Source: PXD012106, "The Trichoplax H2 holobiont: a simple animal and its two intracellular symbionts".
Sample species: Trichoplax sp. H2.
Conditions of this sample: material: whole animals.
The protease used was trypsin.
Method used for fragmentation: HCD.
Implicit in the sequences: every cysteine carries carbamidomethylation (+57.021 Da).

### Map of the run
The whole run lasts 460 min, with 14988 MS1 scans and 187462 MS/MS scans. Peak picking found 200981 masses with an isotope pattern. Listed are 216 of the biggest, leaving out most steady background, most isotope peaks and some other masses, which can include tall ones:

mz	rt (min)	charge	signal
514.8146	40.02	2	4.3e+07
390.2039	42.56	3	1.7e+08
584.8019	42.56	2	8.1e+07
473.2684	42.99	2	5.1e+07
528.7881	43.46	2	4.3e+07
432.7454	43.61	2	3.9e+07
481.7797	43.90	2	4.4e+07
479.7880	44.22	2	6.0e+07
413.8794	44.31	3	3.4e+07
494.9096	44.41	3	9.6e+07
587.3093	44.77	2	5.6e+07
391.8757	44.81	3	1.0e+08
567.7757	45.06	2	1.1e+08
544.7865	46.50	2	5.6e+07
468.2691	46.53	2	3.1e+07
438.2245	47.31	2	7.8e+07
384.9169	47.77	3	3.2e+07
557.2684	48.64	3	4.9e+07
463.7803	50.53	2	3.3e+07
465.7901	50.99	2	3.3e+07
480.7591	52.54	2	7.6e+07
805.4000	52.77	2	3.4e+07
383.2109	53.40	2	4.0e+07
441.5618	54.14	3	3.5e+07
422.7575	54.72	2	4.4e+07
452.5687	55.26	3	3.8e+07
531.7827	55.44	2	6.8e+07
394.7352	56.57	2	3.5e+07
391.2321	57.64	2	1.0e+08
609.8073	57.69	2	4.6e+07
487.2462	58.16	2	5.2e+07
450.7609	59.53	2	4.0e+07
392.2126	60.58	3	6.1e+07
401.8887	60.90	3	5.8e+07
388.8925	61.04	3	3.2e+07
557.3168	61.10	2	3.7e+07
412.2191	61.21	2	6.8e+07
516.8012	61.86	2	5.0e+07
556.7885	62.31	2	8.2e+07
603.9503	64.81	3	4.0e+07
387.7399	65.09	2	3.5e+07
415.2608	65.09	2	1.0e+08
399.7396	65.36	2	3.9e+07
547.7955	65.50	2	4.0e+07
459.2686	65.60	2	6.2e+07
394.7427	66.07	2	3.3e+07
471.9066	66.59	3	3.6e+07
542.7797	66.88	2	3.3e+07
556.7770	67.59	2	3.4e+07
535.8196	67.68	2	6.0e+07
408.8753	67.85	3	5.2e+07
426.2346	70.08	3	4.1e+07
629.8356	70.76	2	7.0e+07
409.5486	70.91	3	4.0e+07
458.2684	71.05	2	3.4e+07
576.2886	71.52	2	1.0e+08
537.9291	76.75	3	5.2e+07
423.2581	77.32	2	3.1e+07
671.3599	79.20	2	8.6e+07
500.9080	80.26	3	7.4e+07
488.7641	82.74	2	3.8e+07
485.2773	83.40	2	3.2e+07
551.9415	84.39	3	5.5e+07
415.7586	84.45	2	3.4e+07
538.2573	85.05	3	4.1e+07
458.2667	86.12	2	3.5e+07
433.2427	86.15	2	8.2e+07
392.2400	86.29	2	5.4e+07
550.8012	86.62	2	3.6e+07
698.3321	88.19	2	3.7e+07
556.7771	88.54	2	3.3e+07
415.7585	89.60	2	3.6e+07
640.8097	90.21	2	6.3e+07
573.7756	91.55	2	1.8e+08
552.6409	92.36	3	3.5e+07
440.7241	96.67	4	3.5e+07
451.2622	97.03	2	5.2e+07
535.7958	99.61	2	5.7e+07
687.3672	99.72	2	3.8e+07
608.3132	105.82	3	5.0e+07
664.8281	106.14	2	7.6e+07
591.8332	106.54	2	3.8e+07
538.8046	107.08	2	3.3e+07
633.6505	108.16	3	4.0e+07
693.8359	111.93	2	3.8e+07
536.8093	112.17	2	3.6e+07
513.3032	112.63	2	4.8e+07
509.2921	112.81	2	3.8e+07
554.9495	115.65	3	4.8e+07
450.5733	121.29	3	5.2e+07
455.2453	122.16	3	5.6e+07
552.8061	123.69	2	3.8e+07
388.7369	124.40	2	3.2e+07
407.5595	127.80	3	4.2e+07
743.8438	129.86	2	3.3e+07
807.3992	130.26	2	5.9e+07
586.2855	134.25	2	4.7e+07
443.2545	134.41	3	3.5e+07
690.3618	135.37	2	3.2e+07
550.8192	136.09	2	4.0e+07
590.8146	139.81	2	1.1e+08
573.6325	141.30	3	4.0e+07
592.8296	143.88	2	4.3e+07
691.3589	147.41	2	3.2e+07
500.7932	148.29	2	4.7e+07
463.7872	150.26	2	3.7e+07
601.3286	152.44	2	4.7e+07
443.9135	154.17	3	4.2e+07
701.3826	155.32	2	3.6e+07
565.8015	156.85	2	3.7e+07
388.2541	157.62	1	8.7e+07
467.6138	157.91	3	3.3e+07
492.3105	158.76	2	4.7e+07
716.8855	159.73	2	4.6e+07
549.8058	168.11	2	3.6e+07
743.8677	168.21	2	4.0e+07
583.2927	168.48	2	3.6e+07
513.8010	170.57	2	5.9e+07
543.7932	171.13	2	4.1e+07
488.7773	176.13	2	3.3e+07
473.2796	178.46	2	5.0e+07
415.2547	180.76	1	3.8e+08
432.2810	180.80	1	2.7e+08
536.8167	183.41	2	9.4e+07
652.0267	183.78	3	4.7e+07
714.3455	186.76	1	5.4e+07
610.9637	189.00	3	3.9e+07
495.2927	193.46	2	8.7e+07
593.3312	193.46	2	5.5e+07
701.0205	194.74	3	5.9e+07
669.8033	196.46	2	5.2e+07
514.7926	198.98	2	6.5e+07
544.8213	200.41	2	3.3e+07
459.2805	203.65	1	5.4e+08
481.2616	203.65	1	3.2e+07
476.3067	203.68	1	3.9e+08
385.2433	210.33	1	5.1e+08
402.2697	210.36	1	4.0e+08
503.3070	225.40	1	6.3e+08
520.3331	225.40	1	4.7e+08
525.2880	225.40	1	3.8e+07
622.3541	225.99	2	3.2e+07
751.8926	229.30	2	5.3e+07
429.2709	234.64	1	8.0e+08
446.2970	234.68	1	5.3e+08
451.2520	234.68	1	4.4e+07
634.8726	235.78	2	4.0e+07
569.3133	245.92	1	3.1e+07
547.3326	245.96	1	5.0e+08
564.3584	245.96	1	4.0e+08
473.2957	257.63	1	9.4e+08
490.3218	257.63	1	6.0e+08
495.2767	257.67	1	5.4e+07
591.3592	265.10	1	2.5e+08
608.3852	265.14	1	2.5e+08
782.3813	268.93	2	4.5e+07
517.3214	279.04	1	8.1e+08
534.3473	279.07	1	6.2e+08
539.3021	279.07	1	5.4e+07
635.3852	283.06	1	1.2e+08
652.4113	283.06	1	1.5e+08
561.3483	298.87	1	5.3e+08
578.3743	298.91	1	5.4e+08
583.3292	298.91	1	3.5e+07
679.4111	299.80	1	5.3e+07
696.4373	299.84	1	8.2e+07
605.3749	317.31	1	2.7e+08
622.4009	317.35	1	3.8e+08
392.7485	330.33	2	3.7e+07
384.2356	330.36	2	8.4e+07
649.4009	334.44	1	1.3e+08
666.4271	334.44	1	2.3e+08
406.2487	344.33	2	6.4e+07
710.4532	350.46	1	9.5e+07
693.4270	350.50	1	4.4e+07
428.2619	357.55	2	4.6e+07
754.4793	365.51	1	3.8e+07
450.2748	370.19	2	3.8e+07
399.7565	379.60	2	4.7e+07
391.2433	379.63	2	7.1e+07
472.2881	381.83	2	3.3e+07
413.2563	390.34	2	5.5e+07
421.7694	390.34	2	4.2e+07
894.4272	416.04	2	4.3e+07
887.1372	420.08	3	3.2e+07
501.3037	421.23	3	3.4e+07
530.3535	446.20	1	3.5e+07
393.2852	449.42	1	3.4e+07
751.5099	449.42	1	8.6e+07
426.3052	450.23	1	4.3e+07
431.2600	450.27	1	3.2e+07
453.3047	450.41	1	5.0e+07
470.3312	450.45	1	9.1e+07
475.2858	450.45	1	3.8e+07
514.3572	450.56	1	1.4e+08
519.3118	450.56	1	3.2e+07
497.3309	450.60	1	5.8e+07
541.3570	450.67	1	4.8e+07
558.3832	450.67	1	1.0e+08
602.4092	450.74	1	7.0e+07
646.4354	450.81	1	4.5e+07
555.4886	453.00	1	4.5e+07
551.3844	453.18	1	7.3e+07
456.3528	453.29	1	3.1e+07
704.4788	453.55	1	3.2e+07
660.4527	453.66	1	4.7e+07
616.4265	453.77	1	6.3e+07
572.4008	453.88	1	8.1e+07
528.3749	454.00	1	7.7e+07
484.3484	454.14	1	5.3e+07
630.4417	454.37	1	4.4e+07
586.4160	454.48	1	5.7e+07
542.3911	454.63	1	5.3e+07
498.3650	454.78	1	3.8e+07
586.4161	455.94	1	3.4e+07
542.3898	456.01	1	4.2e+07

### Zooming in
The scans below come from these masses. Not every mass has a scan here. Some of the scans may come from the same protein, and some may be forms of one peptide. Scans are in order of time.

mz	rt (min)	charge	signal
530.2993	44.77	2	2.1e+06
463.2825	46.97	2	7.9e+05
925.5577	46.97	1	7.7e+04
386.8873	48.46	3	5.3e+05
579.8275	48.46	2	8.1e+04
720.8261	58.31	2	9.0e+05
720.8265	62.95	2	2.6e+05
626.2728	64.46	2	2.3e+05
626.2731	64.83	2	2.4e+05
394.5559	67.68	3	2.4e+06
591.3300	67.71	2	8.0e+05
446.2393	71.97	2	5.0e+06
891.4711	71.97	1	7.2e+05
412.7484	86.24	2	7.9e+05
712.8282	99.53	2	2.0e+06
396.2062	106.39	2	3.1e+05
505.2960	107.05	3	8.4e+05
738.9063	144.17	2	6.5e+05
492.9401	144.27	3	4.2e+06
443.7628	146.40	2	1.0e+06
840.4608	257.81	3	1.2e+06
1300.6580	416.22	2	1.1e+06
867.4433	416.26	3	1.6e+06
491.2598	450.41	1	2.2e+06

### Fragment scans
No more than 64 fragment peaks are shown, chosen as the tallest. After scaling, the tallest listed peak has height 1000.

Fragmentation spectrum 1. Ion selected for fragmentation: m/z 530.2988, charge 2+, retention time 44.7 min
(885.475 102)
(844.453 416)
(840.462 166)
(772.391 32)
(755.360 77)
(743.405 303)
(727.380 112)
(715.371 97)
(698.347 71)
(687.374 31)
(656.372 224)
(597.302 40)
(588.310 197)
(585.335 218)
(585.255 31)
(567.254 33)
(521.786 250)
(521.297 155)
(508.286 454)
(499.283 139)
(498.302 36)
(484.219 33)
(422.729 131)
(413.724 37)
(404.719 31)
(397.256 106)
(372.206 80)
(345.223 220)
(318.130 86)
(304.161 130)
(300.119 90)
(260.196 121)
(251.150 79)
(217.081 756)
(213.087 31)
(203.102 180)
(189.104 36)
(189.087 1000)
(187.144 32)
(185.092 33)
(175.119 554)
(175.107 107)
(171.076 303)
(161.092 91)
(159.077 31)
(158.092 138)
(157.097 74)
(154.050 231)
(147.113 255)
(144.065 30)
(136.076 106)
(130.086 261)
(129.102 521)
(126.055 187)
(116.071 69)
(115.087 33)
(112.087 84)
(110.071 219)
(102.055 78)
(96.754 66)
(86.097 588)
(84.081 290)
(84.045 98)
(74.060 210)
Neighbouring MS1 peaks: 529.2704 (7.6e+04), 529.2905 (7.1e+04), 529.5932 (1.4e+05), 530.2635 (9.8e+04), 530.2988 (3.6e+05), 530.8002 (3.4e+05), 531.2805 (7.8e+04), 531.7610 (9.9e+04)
Hits:
- TTIRNEGLR: 99%
Assigned peaks: L/I immonium = 86.10, y(1) = 175.12, precursor-17(2+) = 521.79, y(3) = 345.22, a(1) = 74.06, y(5) = 588.31, b(2) = 203.10, y(7)-17 = 840.46, precursor-18(2+) = 521.30, y(1)-17 = 158.09, y(6)-17 = 727.38, a(2) = 175.11, b(8) = 885.48, E-18 immonium = 84.05, b(6) = 715.37, R-17 immonium = 112.09, E immonium = 102.06, b(7)-17 = 755.36, b(6)-17 = 698.35, b(2)-18 = 185.09, b(7) = 772.39, a(6) = 687.37

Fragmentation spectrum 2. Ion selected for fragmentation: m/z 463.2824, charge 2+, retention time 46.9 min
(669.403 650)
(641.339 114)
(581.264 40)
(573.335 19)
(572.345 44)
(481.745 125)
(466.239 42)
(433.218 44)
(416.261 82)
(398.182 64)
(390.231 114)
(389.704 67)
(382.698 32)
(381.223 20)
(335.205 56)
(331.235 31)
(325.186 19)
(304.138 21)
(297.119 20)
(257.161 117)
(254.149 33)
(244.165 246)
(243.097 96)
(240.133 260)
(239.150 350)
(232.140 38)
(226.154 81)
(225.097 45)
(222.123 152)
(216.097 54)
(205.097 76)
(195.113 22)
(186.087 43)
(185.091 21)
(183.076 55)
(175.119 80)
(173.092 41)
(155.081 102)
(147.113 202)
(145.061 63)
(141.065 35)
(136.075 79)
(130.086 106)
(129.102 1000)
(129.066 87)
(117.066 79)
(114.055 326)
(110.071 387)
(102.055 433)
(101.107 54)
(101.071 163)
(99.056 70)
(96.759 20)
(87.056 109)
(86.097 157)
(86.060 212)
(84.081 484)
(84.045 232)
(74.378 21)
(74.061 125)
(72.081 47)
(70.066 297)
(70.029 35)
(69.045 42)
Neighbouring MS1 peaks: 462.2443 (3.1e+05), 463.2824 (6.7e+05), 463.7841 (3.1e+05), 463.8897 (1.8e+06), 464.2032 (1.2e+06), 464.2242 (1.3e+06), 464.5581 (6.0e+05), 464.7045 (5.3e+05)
Hits:
- KQPGVAIGR: 99%
Assigned peaks: y(7) = 669.40, K-17 immonium = 84.08, b(2)-18 = 239.15, P immonium = 70.07, b(2)-17 = 240.13, Q-17 immonium = 84.05, Q immonium = 101.07, L/I immonium = 86.10, b(2) = 257.16, y(4) = 416.26, y(1) = 175.12, y(7)(2+) = 335.21, a(1) = 101.11, V immonium = 72.08, y(6) = 572.35, y(2) = 232.14, PGV internal = 254.15, PGVA internal = 325.19

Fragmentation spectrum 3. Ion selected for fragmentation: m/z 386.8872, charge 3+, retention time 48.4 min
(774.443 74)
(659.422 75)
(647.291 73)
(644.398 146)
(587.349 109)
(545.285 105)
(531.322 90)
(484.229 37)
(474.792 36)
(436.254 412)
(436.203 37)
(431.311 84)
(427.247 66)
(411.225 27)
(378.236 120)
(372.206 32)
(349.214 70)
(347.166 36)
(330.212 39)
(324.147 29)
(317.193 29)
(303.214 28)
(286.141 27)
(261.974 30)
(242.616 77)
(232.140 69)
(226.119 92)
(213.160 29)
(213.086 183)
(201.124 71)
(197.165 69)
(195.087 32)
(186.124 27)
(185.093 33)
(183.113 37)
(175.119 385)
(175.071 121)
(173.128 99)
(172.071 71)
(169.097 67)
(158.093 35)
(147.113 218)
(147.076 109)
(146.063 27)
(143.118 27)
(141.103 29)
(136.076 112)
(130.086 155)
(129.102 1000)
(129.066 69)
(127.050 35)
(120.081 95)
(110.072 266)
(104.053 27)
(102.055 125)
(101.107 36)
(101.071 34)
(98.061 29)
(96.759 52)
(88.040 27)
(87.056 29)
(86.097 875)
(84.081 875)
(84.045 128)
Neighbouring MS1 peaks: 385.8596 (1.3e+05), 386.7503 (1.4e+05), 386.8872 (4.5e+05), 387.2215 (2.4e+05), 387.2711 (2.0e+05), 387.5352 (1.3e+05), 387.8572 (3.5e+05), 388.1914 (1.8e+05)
Hits:
- SSIPDIDKRK: 99%
Assigned peaks: y(1)-18 = 129.10, L/I immonium = 86.10, K-17 immonium = 84.08, y(7)(2+) = 436.25, y(1) = 147.11, y(1)-17 = 130.09, b(2) = 175.07, a(2) = 147.08, y(3) = 431.31, y(5) = 659.42, y(6) = 774.44, y(7)-18(2+) = 427.25, y(5)(2+) = 330.21, K immonium = 101.11, y(2) = 303.21, D immonium = 88.04

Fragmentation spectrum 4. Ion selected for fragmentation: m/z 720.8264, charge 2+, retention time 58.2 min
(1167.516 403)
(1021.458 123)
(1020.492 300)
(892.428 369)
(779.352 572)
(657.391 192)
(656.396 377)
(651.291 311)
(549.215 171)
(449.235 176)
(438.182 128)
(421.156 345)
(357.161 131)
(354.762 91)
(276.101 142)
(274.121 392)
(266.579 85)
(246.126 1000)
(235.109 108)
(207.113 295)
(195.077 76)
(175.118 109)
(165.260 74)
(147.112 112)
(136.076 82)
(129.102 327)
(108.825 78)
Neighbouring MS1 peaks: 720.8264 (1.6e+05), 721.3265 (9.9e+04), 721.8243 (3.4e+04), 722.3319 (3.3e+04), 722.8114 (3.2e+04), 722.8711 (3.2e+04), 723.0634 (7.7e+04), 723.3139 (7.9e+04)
Hits:
- CLM(+15.99)QIQSDSGSAK: 99%
Assigned peaks: a(2) = 246.13, y(8) = 779.35, y(11) = 1167.52, b(2) = 274.12, y(9) = 892.43, b(3) = 421.16, y(1)-18 = 129.10, y(7) = 651.29, y(10) = 1020.49, y(5) = 449.24, b(4) = 549.22, M(+15.99)Q internal = 276.10, b(3)-64 = 357.16, y(1) = 147.11

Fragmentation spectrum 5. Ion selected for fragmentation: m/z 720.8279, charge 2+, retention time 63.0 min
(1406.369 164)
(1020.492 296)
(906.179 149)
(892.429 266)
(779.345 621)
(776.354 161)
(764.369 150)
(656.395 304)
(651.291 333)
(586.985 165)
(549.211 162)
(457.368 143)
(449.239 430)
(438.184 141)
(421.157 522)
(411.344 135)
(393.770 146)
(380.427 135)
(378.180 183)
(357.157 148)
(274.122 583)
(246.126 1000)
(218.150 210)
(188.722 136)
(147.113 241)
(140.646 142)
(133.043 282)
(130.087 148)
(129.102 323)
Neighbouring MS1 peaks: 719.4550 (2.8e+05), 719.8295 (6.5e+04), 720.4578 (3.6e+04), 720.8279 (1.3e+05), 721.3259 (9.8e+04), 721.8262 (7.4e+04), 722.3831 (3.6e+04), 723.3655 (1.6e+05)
The same precursor as scan 4, but 5 min later. The peaks in common include scan 4's b(3), b(4), y(1), y(5), y(7), y(8), y(9) and y(10).
Hits:
- CLM(+15.99)QIQSDSGSAK: 99%
Assigned peaks: a(2) = 246.13, y(8) = 779.35, b(2) = 274.12, b(3) = 421.16, y(5) = 449.24, y(7) = 651.29, y(1)-18 = 129.10, y(10) = 1020.49, a(1) = 133.04, y(9) = 892.43, y(1) = 147.11, y(2) = 218.15, b(4) = 549.21, y(1)-17 = 130.09, b(3)-64 = 357.16

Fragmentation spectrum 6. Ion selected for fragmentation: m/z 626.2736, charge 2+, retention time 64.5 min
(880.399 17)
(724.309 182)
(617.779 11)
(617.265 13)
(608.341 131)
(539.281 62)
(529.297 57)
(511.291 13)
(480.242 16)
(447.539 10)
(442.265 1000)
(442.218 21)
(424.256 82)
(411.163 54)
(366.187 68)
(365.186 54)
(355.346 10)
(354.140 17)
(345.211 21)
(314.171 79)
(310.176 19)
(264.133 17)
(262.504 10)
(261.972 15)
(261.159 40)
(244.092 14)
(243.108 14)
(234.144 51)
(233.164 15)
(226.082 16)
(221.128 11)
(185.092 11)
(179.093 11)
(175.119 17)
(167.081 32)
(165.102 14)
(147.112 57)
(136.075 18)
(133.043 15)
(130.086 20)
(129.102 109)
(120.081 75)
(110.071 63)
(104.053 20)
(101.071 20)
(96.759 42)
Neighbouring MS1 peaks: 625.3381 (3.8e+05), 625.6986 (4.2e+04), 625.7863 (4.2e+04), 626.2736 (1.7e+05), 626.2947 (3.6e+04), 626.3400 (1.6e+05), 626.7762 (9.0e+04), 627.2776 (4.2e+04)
Hits:
- ENQGVPYECR: 70%
Assigned peaks: y(5) = 724.31, b(4)-18 = 411.16, Q immonium = 101.07, Y immonium = 136.08, b(3)-18 = 354.14, y(1) = 175.12, y(7) = 880.40, b(2)-18 = 226.08, C(cam) immonium = 133.04, b(2) = 244.09, precursor-18(2+) = 617.27

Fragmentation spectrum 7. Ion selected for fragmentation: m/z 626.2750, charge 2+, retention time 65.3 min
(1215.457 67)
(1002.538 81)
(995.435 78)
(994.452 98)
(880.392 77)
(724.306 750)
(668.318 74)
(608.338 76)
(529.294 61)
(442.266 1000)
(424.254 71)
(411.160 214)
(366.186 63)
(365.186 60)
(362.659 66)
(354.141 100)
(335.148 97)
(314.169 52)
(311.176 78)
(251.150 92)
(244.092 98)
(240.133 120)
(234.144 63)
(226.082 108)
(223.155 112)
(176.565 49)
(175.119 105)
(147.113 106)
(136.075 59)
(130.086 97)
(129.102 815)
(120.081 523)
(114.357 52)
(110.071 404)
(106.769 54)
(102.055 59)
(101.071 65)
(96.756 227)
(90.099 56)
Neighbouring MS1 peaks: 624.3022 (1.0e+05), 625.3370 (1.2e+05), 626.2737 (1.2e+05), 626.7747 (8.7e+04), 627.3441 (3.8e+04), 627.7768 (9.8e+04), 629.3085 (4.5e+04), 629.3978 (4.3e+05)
Hits:
- ENQGVPYECR: 90%
Assigned peaks: y(5) = 724.31, b(4)-18 = 411.16, b(2)-18 = 226.08, y(1) = 175.12, b(3)-18 = 354.14, b(2) = 244.09, y(2) = 335.15, y(7) = 880.39, y(5)(2+) = 362.66, Q immonium = 101.07, Y immonium = 136.08, a(1) = 102.06

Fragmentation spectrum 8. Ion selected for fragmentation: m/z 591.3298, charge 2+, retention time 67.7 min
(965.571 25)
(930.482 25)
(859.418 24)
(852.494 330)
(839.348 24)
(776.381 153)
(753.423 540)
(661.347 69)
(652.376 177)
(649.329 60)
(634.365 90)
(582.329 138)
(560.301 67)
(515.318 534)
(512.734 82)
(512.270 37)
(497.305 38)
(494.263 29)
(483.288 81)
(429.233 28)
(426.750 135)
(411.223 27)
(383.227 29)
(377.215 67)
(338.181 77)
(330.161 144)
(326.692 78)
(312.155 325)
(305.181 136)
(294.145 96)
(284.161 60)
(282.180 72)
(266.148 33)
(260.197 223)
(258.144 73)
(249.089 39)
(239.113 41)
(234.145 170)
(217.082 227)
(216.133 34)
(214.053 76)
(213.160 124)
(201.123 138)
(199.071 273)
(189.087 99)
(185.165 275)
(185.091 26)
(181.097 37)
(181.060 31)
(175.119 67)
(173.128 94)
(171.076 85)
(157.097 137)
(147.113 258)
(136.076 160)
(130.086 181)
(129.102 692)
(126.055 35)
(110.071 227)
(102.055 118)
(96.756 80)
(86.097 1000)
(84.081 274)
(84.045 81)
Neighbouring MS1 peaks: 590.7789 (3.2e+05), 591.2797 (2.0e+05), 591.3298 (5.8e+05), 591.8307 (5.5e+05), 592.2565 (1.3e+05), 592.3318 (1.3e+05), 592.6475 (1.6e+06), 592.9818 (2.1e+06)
Hits:
- ESIVTHPLASK: 99%
Assigned peaks: L/I immonium = 86.10, y(1)-18 = 129.10, y(7) = 753.42, y(5) = 515.32, y(8) = 852.49, b(3)-18 = 312.16, IV-28 internal = 185.17, K-17 immonium = 84.08, b(2)-18 = 199.07, y(1) = 147.11, b(2) = 217.08, H immonium = 110.07, y(1)-17 = 130.09, y(6) = 652.38, y(2) = 234.15, b(3) = 330.16, SI internal = 201.12, precursor-18(2+) = 582.33, y(3) = 305.18, y(8)(2+) = 426.75, IV internal = 213.16, a(1) = 102.06, a(2) = 189.09, SI-28 internal = 173.13, y(6)-18 = 634.37, E-18 immonium = 84.05, y(9)(2+) = 483.29, y(6)(2+) = 326.69, VTH internal = 338.18, PLA internal = 282.18, y(7)(2+) = 377.22, b(6)-18 = 649.33, TH internal = 239.11, y(5)-18 = 497.31, b(5)-18 = 512.27, y(2)-18 = 216.13, b(4) = 429.23, b(4)-18 = 411.22, y(9) = 965.57
Apparently also in the isolation window: GVTM(+15.99)DTGGADLK (2+), giving b(2) = 157.10, b(3) = 258.14, y(2) = 260.20, y(6) = 560.30, y(7) = 661.35, y(8) = 776.38

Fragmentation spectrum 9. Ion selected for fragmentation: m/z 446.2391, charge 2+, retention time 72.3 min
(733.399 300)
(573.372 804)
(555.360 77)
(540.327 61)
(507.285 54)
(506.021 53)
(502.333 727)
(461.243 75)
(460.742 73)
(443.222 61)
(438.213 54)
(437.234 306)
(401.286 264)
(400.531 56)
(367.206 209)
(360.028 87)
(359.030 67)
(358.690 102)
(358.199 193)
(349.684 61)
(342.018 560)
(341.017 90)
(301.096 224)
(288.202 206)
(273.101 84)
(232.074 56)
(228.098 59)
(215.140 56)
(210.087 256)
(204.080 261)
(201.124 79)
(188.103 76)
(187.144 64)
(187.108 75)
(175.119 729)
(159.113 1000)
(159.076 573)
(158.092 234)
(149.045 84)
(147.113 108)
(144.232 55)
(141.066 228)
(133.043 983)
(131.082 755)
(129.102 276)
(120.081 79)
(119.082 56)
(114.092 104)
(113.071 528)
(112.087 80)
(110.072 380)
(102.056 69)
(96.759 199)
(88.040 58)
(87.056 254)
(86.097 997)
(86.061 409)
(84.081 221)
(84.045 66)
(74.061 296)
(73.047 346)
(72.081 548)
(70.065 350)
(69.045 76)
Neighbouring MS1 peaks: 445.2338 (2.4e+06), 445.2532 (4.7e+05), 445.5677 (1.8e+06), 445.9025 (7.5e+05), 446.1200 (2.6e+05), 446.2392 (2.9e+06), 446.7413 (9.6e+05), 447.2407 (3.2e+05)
Hits:
- GTCATLLR: 99%
Assigned peaks: L/I immonium = 86.10, C(cam) immonium = 133.04, y(5) = 573.37, a(2) = 131.08, y(1) = 175.12, y(4) = 502.33, b(2) = 159.08, precursor-18(2+) = 437.23, y(6) = 733.40, T immonium = 74.06, y(3) = 401.29, CA-28 internal = 204.08, y(1)-17 = 158.09, b(2)-18 = 141.07, b(3)-18 = 301.10, y(6)(2+) = 367.21, y(2) = 288.20, y(6)-18(2+) = 358.20, y(6)-17(2+) = 358.69, R-17 immonium = 112.09, y(5)-18 = 555.36, TL-28 internal = 187.14, CA internal = 232.07, TL internal = 215.14

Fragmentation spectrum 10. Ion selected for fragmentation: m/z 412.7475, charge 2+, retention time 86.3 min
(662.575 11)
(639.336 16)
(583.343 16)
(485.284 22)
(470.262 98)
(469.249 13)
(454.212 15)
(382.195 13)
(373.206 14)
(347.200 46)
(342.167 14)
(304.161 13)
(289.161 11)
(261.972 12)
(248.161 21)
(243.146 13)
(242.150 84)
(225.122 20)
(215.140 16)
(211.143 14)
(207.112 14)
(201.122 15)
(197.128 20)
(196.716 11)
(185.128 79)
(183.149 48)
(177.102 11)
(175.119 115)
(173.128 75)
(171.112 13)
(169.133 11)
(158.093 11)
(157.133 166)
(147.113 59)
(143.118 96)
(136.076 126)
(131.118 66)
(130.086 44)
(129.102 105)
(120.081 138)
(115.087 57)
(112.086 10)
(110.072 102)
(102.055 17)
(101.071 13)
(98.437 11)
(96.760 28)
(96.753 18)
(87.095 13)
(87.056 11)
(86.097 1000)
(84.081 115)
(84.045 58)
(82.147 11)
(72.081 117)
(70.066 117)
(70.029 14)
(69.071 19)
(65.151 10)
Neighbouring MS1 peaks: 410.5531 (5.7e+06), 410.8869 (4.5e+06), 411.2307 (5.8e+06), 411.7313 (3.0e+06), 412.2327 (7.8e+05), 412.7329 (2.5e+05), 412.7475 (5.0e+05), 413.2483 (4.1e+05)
Hits:
- IQLPPEK: 85%
Assigned peaks: L/I immonium = 86.10, P immonium = 70.07, K-17 immonium = 84.08, y(1)-18 = 129.10, y(4) = 470.26, b(2) = 242.15, y(1) = 147.11, E-18 immonium = 84.05, LP-28 internal = 183.15, y(6)-18(2+) = 347.20, y(1)-17 = 130.09, b(2)-17 = 225.12, E immonium = 102.06, y(5) = 583.34, y(3) = 373.21, LP internal = 211.14, Q immonium = 101.07

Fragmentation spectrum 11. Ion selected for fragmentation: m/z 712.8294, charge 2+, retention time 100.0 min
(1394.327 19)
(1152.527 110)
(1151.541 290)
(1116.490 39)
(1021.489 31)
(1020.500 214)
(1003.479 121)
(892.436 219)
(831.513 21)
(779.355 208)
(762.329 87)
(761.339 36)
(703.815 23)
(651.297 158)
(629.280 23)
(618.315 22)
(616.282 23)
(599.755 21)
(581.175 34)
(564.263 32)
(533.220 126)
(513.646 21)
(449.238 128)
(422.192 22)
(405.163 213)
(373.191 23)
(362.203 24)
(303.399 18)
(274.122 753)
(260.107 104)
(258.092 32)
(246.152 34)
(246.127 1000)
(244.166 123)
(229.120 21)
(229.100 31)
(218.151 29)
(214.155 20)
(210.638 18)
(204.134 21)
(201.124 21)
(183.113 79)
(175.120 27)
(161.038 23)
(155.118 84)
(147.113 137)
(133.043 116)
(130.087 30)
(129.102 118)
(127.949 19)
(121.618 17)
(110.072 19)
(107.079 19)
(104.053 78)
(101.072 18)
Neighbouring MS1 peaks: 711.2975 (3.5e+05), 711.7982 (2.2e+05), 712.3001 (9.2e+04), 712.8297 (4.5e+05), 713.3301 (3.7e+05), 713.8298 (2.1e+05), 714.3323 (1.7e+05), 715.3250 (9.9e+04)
Compared with scan 4, this peptide measures about 15.99 Da lighter. The peaks in common include that scan's b(2), y(1), y(5), y(7), y(8), y(9) and y(10). Shifted by that mass: that scan's b(3) to 405.16, b(4) to 533.22, y(11) to 1151.54.
Hits:
- CLMQIQSDSGSAK: 99%
Assigned peaks: a(2) = 246.13, b(2) = 274.12, y(11) = 1151.54, y(9) = 892.44, y(10) = 1020.50, b(3) = 405.16, y(8) = 779.36, y(7) = 651.30, y(1) = 147.11, y(5) = 449.24, b(4) = 533.22, y(10)-17 = 1003.48, y(1)-18 = 129.10, a(1) = 133.04, MQ internal = 260.11, y(8)-17 = 762.33, M immonium = 104.05, y(8)-18 = 761.34, y(6) = 564.26, y(1)-17 = 130.09, y(2) = 218.15, y(4) = 362.20, b(5)-17 = 629.28, LMQ internal = 373.19, y(2)-17 = 201.12, Q immonium = 101.07

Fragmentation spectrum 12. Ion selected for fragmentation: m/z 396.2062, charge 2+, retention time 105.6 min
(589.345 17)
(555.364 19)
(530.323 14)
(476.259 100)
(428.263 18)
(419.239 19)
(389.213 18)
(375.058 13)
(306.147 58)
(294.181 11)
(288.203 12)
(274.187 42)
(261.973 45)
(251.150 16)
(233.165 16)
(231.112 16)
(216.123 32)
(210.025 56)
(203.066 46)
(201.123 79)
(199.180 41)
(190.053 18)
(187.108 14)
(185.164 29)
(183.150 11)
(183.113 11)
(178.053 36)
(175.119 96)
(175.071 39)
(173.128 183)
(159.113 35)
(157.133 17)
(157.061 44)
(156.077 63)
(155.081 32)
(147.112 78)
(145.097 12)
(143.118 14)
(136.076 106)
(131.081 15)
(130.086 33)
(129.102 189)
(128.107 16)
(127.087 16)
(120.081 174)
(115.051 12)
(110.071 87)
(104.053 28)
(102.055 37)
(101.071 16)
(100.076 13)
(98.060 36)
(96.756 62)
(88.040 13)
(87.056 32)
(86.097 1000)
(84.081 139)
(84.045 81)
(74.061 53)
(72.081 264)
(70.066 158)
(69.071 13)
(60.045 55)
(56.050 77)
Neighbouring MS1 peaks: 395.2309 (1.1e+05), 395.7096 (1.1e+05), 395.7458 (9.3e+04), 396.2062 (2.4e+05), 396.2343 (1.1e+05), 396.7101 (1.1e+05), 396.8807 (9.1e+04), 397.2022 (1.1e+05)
Hits:
- SDLGPFR: 90%
Assigned peaks: L/I immonium = 86.10, F immonium = 120.08, P immonium = 70.07, y(4) = 476.26, y(1) = 175.12, a(1) = 60.05, b(2) = 203.07, a(2) = 175.07, GP internal = 155.08, y(3) = 419.24, y(5) = 589.35, GP-28 internal = 127.09, D immonium = 88.04

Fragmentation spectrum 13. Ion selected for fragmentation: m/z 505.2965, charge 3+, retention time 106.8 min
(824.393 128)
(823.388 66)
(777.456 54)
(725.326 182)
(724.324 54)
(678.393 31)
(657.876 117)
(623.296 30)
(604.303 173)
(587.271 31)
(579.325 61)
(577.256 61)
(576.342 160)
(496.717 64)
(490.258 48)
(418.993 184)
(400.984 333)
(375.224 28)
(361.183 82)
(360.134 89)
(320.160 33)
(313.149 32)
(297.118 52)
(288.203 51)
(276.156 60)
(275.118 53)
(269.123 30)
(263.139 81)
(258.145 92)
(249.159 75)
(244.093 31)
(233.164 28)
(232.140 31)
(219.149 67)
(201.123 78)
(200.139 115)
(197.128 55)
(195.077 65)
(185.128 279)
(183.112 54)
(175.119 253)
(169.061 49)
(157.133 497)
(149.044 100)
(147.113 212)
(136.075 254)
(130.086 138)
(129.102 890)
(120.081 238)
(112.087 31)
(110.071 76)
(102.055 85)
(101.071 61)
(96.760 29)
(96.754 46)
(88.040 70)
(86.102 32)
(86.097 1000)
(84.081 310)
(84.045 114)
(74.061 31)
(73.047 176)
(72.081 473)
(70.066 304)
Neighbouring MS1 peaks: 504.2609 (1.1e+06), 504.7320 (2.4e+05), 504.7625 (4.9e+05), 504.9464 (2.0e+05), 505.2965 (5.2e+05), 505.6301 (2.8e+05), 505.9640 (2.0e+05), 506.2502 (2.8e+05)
Hits:
- AKYPDRIPVVVEK: 90%
Assigned peaks: L/I immonium = 86.10, y(1)-18 = 129.10, V immonium = 72.08, K-17 immonium = 84.08, P immonium = 70.07, Y immonium = 136.08, y(1) = 147.11, y(10)(2+) = 576.34, y(1)-17 = 130.09, y(11)(2+) = 657.88, b(2) = 200.14, E-18 immonium = 84.05, y(2)-18 = 258.15, E immonium = 102.06, D immonium = 88.04, PDRIP internal = 579.33, y(2) = 276.16, b(2)-17 = 183.11, y(1)(2+) = 74.06, PDRIPV internal = 678.39, R-17 immonium = 112.09, y(3) = 375.22

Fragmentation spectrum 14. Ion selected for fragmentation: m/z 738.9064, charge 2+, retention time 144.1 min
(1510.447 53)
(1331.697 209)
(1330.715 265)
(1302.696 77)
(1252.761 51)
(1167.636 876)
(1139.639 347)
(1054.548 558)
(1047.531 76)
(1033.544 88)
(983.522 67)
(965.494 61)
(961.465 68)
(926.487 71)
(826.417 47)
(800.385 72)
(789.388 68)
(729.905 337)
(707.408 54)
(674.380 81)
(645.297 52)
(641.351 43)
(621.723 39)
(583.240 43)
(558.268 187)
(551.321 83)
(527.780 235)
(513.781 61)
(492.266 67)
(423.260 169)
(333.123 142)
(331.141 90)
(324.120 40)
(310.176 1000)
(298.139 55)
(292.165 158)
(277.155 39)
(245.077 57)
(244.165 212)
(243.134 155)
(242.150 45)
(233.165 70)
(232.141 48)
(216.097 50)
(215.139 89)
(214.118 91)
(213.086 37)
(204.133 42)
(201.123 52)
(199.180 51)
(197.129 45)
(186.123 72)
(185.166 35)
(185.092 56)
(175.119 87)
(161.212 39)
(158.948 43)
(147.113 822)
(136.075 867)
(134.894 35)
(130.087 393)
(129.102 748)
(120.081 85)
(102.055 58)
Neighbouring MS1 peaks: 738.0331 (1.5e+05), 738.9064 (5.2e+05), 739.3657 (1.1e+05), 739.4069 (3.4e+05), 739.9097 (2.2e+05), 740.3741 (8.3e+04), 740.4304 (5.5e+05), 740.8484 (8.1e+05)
Hits:
- ELIREEGVGALYK: 99%
Assigned peaks: y(2) = 310.18, b(11) = 1167.64, Y immonium = 136.08, y(1) = 147.11, y(1)-18 = 129.10, b(10) = 1054.55, y(1)-17 = 130.09, a(11) = 1139.64, precursor-18(2+) = 729.91, b(12) = 1330.72, b(10)(2+) = 527.78, y(3) = 423.26, y(2)-18 = 292.17, b(2) = 243.13, GVG internal = 214.12, a(2) = 215.14, y(5) = 551.32, y(12)(2+) = 674.38, a(12) = 1302.70, b(8) = 926.49, b(9) = 983.52, b(9)(2+) = 492.27, y(9) = 965.49, a(1) = 102.06, y(7) = 707.41, GAL internal = 242.15, b(5) = 641.35, LY internal = 277.16

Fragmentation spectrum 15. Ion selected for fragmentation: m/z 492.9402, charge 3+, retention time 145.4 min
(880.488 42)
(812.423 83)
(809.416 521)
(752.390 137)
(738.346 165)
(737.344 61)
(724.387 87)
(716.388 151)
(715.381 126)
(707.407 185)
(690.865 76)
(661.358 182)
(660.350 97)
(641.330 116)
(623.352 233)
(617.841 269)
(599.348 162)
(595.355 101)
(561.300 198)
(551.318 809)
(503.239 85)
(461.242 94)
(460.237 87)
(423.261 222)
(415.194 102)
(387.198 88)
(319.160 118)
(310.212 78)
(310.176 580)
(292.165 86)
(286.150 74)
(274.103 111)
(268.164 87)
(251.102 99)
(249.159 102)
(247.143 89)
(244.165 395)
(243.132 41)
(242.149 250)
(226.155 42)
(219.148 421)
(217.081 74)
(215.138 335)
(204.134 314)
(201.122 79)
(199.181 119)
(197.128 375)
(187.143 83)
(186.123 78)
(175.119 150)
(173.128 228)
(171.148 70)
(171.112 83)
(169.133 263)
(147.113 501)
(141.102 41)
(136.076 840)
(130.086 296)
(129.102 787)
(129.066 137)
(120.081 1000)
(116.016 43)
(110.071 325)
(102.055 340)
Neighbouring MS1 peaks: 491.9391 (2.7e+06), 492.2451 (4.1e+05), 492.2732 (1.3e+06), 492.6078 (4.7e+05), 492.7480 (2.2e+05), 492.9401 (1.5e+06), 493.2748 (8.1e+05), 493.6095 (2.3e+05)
Same neutral mass as scan 14, in a different charge state. Recurring here: that scan's b(2), y(1), y(2), y(3), y(5) and y(7).
Hits:
- ELIREEGVGALYK: 99%
Assigned peaks: Y immonium = 136.08, y(5) = 551.32, y(1)-18 = 129.10, y(2) = 310.18, b(7)-18 = 809.42, y(1) = 147.11, a(1) = 102.06, a(2) = 215.14, y(1)-17 = 130.09, y(11)(2+) = 617.84, GAL internal = 242.15, b(5)-18 = 623.35, y(3) = 423.26, y(10)(2+) = 561.30, y(7) = 707.41, GA internal = 129.07, b(6)-18 = 752.39, REE internal = 415.19, y(2)-18 = 292.17, RE internal = 286.15, b(2) = 243.13

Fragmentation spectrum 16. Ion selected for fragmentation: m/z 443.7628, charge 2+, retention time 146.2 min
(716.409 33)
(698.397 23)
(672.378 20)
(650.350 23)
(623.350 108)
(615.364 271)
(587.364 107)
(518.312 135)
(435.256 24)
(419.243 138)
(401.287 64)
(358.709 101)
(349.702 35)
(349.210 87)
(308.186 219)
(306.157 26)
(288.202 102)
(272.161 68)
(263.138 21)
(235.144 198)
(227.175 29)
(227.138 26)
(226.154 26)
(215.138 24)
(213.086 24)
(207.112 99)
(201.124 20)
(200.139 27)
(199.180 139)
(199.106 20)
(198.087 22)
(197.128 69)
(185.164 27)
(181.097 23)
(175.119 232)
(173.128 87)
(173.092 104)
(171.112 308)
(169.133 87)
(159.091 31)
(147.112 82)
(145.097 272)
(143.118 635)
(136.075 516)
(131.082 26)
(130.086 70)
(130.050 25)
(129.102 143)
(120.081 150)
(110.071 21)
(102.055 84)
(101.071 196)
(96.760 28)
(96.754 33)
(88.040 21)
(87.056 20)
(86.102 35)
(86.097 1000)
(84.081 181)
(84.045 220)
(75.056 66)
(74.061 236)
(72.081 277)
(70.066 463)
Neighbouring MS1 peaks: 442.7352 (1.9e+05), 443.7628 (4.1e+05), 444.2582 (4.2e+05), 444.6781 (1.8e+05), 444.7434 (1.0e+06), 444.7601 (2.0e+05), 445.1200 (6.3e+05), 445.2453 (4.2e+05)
Hits:
- GITPVMLR: 99%
Assigned peaks: L/I immonium = 86.10, a(2) = 143.12, P immonium = 70.07, b(2) = 171.11, V immonium = 72.08, y(5) = 615.36, T immonium = 74.06, y(1) = 175.12, y(5)(2+) = 308.19, y(3) = 419.24, y(4) = 518.31, y(2) = 288.20, y(6)(2+) = 358.71, PV-28 internal = 169.13, PV internal = 197.13, b(3) = 272.16, y(6)-18(2+) = 349.70, y(6) = 716.41, IT internal = 215.14, TP-18 internal = 181.10, y(6)-18 = 698.40, TP internal = 199.11

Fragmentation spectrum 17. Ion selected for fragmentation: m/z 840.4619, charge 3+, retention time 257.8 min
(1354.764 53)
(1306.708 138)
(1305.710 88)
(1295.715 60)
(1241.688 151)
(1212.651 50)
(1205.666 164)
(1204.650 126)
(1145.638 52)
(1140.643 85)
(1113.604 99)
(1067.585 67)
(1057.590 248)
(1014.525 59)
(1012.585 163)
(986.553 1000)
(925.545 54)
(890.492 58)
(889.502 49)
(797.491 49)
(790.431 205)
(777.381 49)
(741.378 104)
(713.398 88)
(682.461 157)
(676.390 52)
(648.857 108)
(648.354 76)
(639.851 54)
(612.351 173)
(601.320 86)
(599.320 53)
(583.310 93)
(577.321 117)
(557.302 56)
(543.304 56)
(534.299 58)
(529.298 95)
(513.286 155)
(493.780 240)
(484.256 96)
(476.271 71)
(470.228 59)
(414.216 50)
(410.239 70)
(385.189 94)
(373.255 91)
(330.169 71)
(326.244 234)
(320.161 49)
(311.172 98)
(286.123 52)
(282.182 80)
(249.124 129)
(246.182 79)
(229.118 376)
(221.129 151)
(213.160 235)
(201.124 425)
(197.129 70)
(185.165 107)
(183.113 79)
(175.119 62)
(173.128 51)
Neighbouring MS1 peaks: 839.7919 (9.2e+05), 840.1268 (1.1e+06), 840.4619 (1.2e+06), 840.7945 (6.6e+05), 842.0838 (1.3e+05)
Hits: unidentified
A peptide near this m/z would explain some peaks: VETGTIKPGMVVTFAPVNVTTEVK (3+), giving b(2) = 229.12, y(2) = 246.18, b(3) = 330.17, y(4) = 476.27, y(5) = 577.32, b(6) = 601.32, y(6) = 676.39, y(7) = 790.43, y(8) = 889.50, y(9) = 986.55, b(10) = 1014.53, y(10) = 1057.59, b(11) = 1113.60, y(11) = 1204.65, y(12) = 1305.71

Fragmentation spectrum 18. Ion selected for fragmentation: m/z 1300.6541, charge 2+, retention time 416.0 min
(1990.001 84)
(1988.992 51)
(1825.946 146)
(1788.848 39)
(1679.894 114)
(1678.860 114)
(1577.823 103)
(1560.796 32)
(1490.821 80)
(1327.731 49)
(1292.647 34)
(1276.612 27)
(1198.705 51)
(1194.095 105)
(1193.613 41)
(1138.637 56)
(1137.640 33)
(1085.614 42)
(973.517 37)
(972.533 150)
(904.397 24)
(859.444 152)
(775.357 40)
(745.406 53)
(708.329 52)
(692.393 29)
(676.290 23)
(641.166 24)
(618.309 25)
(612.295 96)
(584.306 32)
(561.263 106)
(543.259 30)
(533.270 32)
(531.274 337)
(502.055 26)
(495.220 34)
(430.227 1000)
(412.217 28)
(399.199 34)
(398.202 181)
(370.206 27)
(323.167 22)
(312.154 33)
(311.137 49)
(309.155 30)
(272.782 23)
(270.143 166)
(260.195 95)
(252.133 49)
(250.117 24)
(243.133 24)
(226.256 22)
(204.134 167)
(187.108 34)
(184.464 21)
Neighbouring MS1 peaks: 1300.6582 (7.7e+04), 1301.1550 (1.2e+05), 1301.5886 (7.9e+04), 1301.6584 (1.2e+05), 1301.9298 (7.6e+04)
Hits:
- DVPATGAYFTSYELLLNTLTPEGK: 99%
Assigned peaks: y(4) = 430.23, y(5) = 531.27, PATGA internal = 398.20, y(2) = 204.13, PAT internal = 270.14, y(8) = 859.44, y(9) = 972.53, y(16) = 1825.95, y(15) = 1678.86, PATGAY internal = 561.26, y(14) = 1577.82, b(7) = 612.30, y(17) iso1 = 1990.00, y(13) = 1490.82, y(7) = 745.41, y(17) = 1988.99, y(11) = 1198.71, PAT-18 internal = 252.13, y(12) = 1327.73, YF internal = 311.14, y(10) = 1085.61, y(22)(2+) = 1193.61, b(8) = 775.36, a(2) = 187.11, b(3) = 312.15, y(14)-17 = 1560.80, y(4)-18 = 412.22, EL internal = 243.13

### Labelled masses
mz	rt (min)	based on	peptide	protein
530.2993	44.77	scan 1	TTIRNEGLR	Mitochondrial carnitine/acylcarnitine carrier protein (B3RXX6)
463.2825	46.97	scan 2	KQPGVAIGR	PHD finger-like domain-containing protein 5A (B3S8G1)
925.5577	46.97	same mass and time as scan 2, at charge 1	KQPGVAIGR	PHD finger-like domain-containing protein 5A (B3S8G1)
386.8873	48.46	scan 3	SSIPDIDKRK	Gamma-aminobutyric acid receptor-associated protein-like 2 (B3RVL5)
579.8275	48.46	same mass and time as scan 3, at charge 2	SSIPDIDKRK	Gamma-aminobutyric acid receptor-associated protein-like 2 (B3RVL5)
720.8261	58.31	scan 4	CLM(+15.99)QIQSDSGSAK	Mitochondrial carnitine/acylcarnitine carrier protein (B3RXX6)
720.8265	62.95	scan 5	CLM(+15.99)QIQSDSGSAK	Mitochondrial carnitine/acylcarnitine carrier protein (B3RXX6)
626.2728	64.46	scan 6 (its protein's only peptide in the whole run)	ENQGVPYECR (uncertain)	Cytochrome c oxidase assembly factor 5 (B3S9Q7), if the peptide is right (rests on one peptide)
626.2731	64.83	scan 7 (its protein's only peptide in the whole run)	ENQGVPYECR	Cytochrome c oxidase assembly factor 5 (B3S9Q7) (rests on one peptide)
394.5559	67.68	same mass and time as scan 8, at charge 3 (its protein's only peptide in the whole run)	ESIVTHPLASK	Uncharacterized protein (B3RZB6) (rests on one peptide)
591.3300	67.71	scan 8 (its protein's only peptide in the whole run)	ESIVTHPLASK	Uncharacterized protein (B3RZB6) (rests on one peptide)
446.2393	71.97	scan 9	GTCATLLR	Mitochondrial carnitine/acylcarnitine carrier protein (B3RXX6)
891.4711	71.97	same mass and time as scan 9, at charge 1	GTCATLLR	Mitochondrial carnitine/acylcarnitine carrier protein (B3RXX6)
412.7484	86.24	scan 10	IQLPPEK	Gamma-aminobutyric acid receptor-associated protein-like 2 (B3RVL5)
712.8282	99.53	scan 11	CLMQIQSDSGSAK	Mitochondrial carnitine/acylcarnitine carrier protein (B3RXX6)
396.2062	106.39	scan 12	SDLGPFR	Mitochondrial carnitine/acylcarnitine carrier protein (B3RXX6)
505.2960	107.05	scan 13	AKYPDRIPVVVEK	Gamma-aminobutyric acid receptor-associated protein-like 2 (B3RVL5)
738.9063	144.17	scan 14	ELIREEGVGALYK	Mitochondrial carnitine/acylcarnitine carrier protein (B3RXX6)
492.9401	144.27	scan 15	ELIREEGVGALYK	Mitochondrial carnitine/acylcarnitine carrier protein (B3RXX6)
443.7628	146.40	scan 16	GITPVMLR	Mitochondrial carnitine/acylcarnitine carrier protein (B3RXX6)
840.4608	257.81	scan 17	unlabelled	-
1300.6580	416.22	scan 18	DVPATGAYFTSYELLLNTLTPEGK	Mitochondrial carnitine/acylcarnitine carrier protein (B3RXX6)
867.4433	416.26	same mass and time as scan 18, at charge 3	DVPATGAYFTSYELLLNTLTPEGK	Mitochondrial carnitine/acylcarnitine carrier protein (B3RXX6)
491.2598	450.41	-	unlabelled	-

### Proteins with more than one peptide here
- Scans 1, 4, 5, 9, 11, 12, 14, 15, 16 and 18: 7 peptides of Mitochondrial carnitine/acylcarnitine carrier protein (TRIADDRAFT_25969, B3RXX6, Trichoplax adhaerens). These scans cover residues 57-65, 132-144, 167-198, 201-207 and 251-271 of its 297 residues.
- Scans 3, 10 and 13: 3 peptides of Gamma-aminobutyric acid receptor-associated protein-like 2 (TRIADDRAFT_35852, B3RVL5, Trichoplax adhaerens). These scans cover residues 23-35, 39-48 and 68-74 of its 118 residues.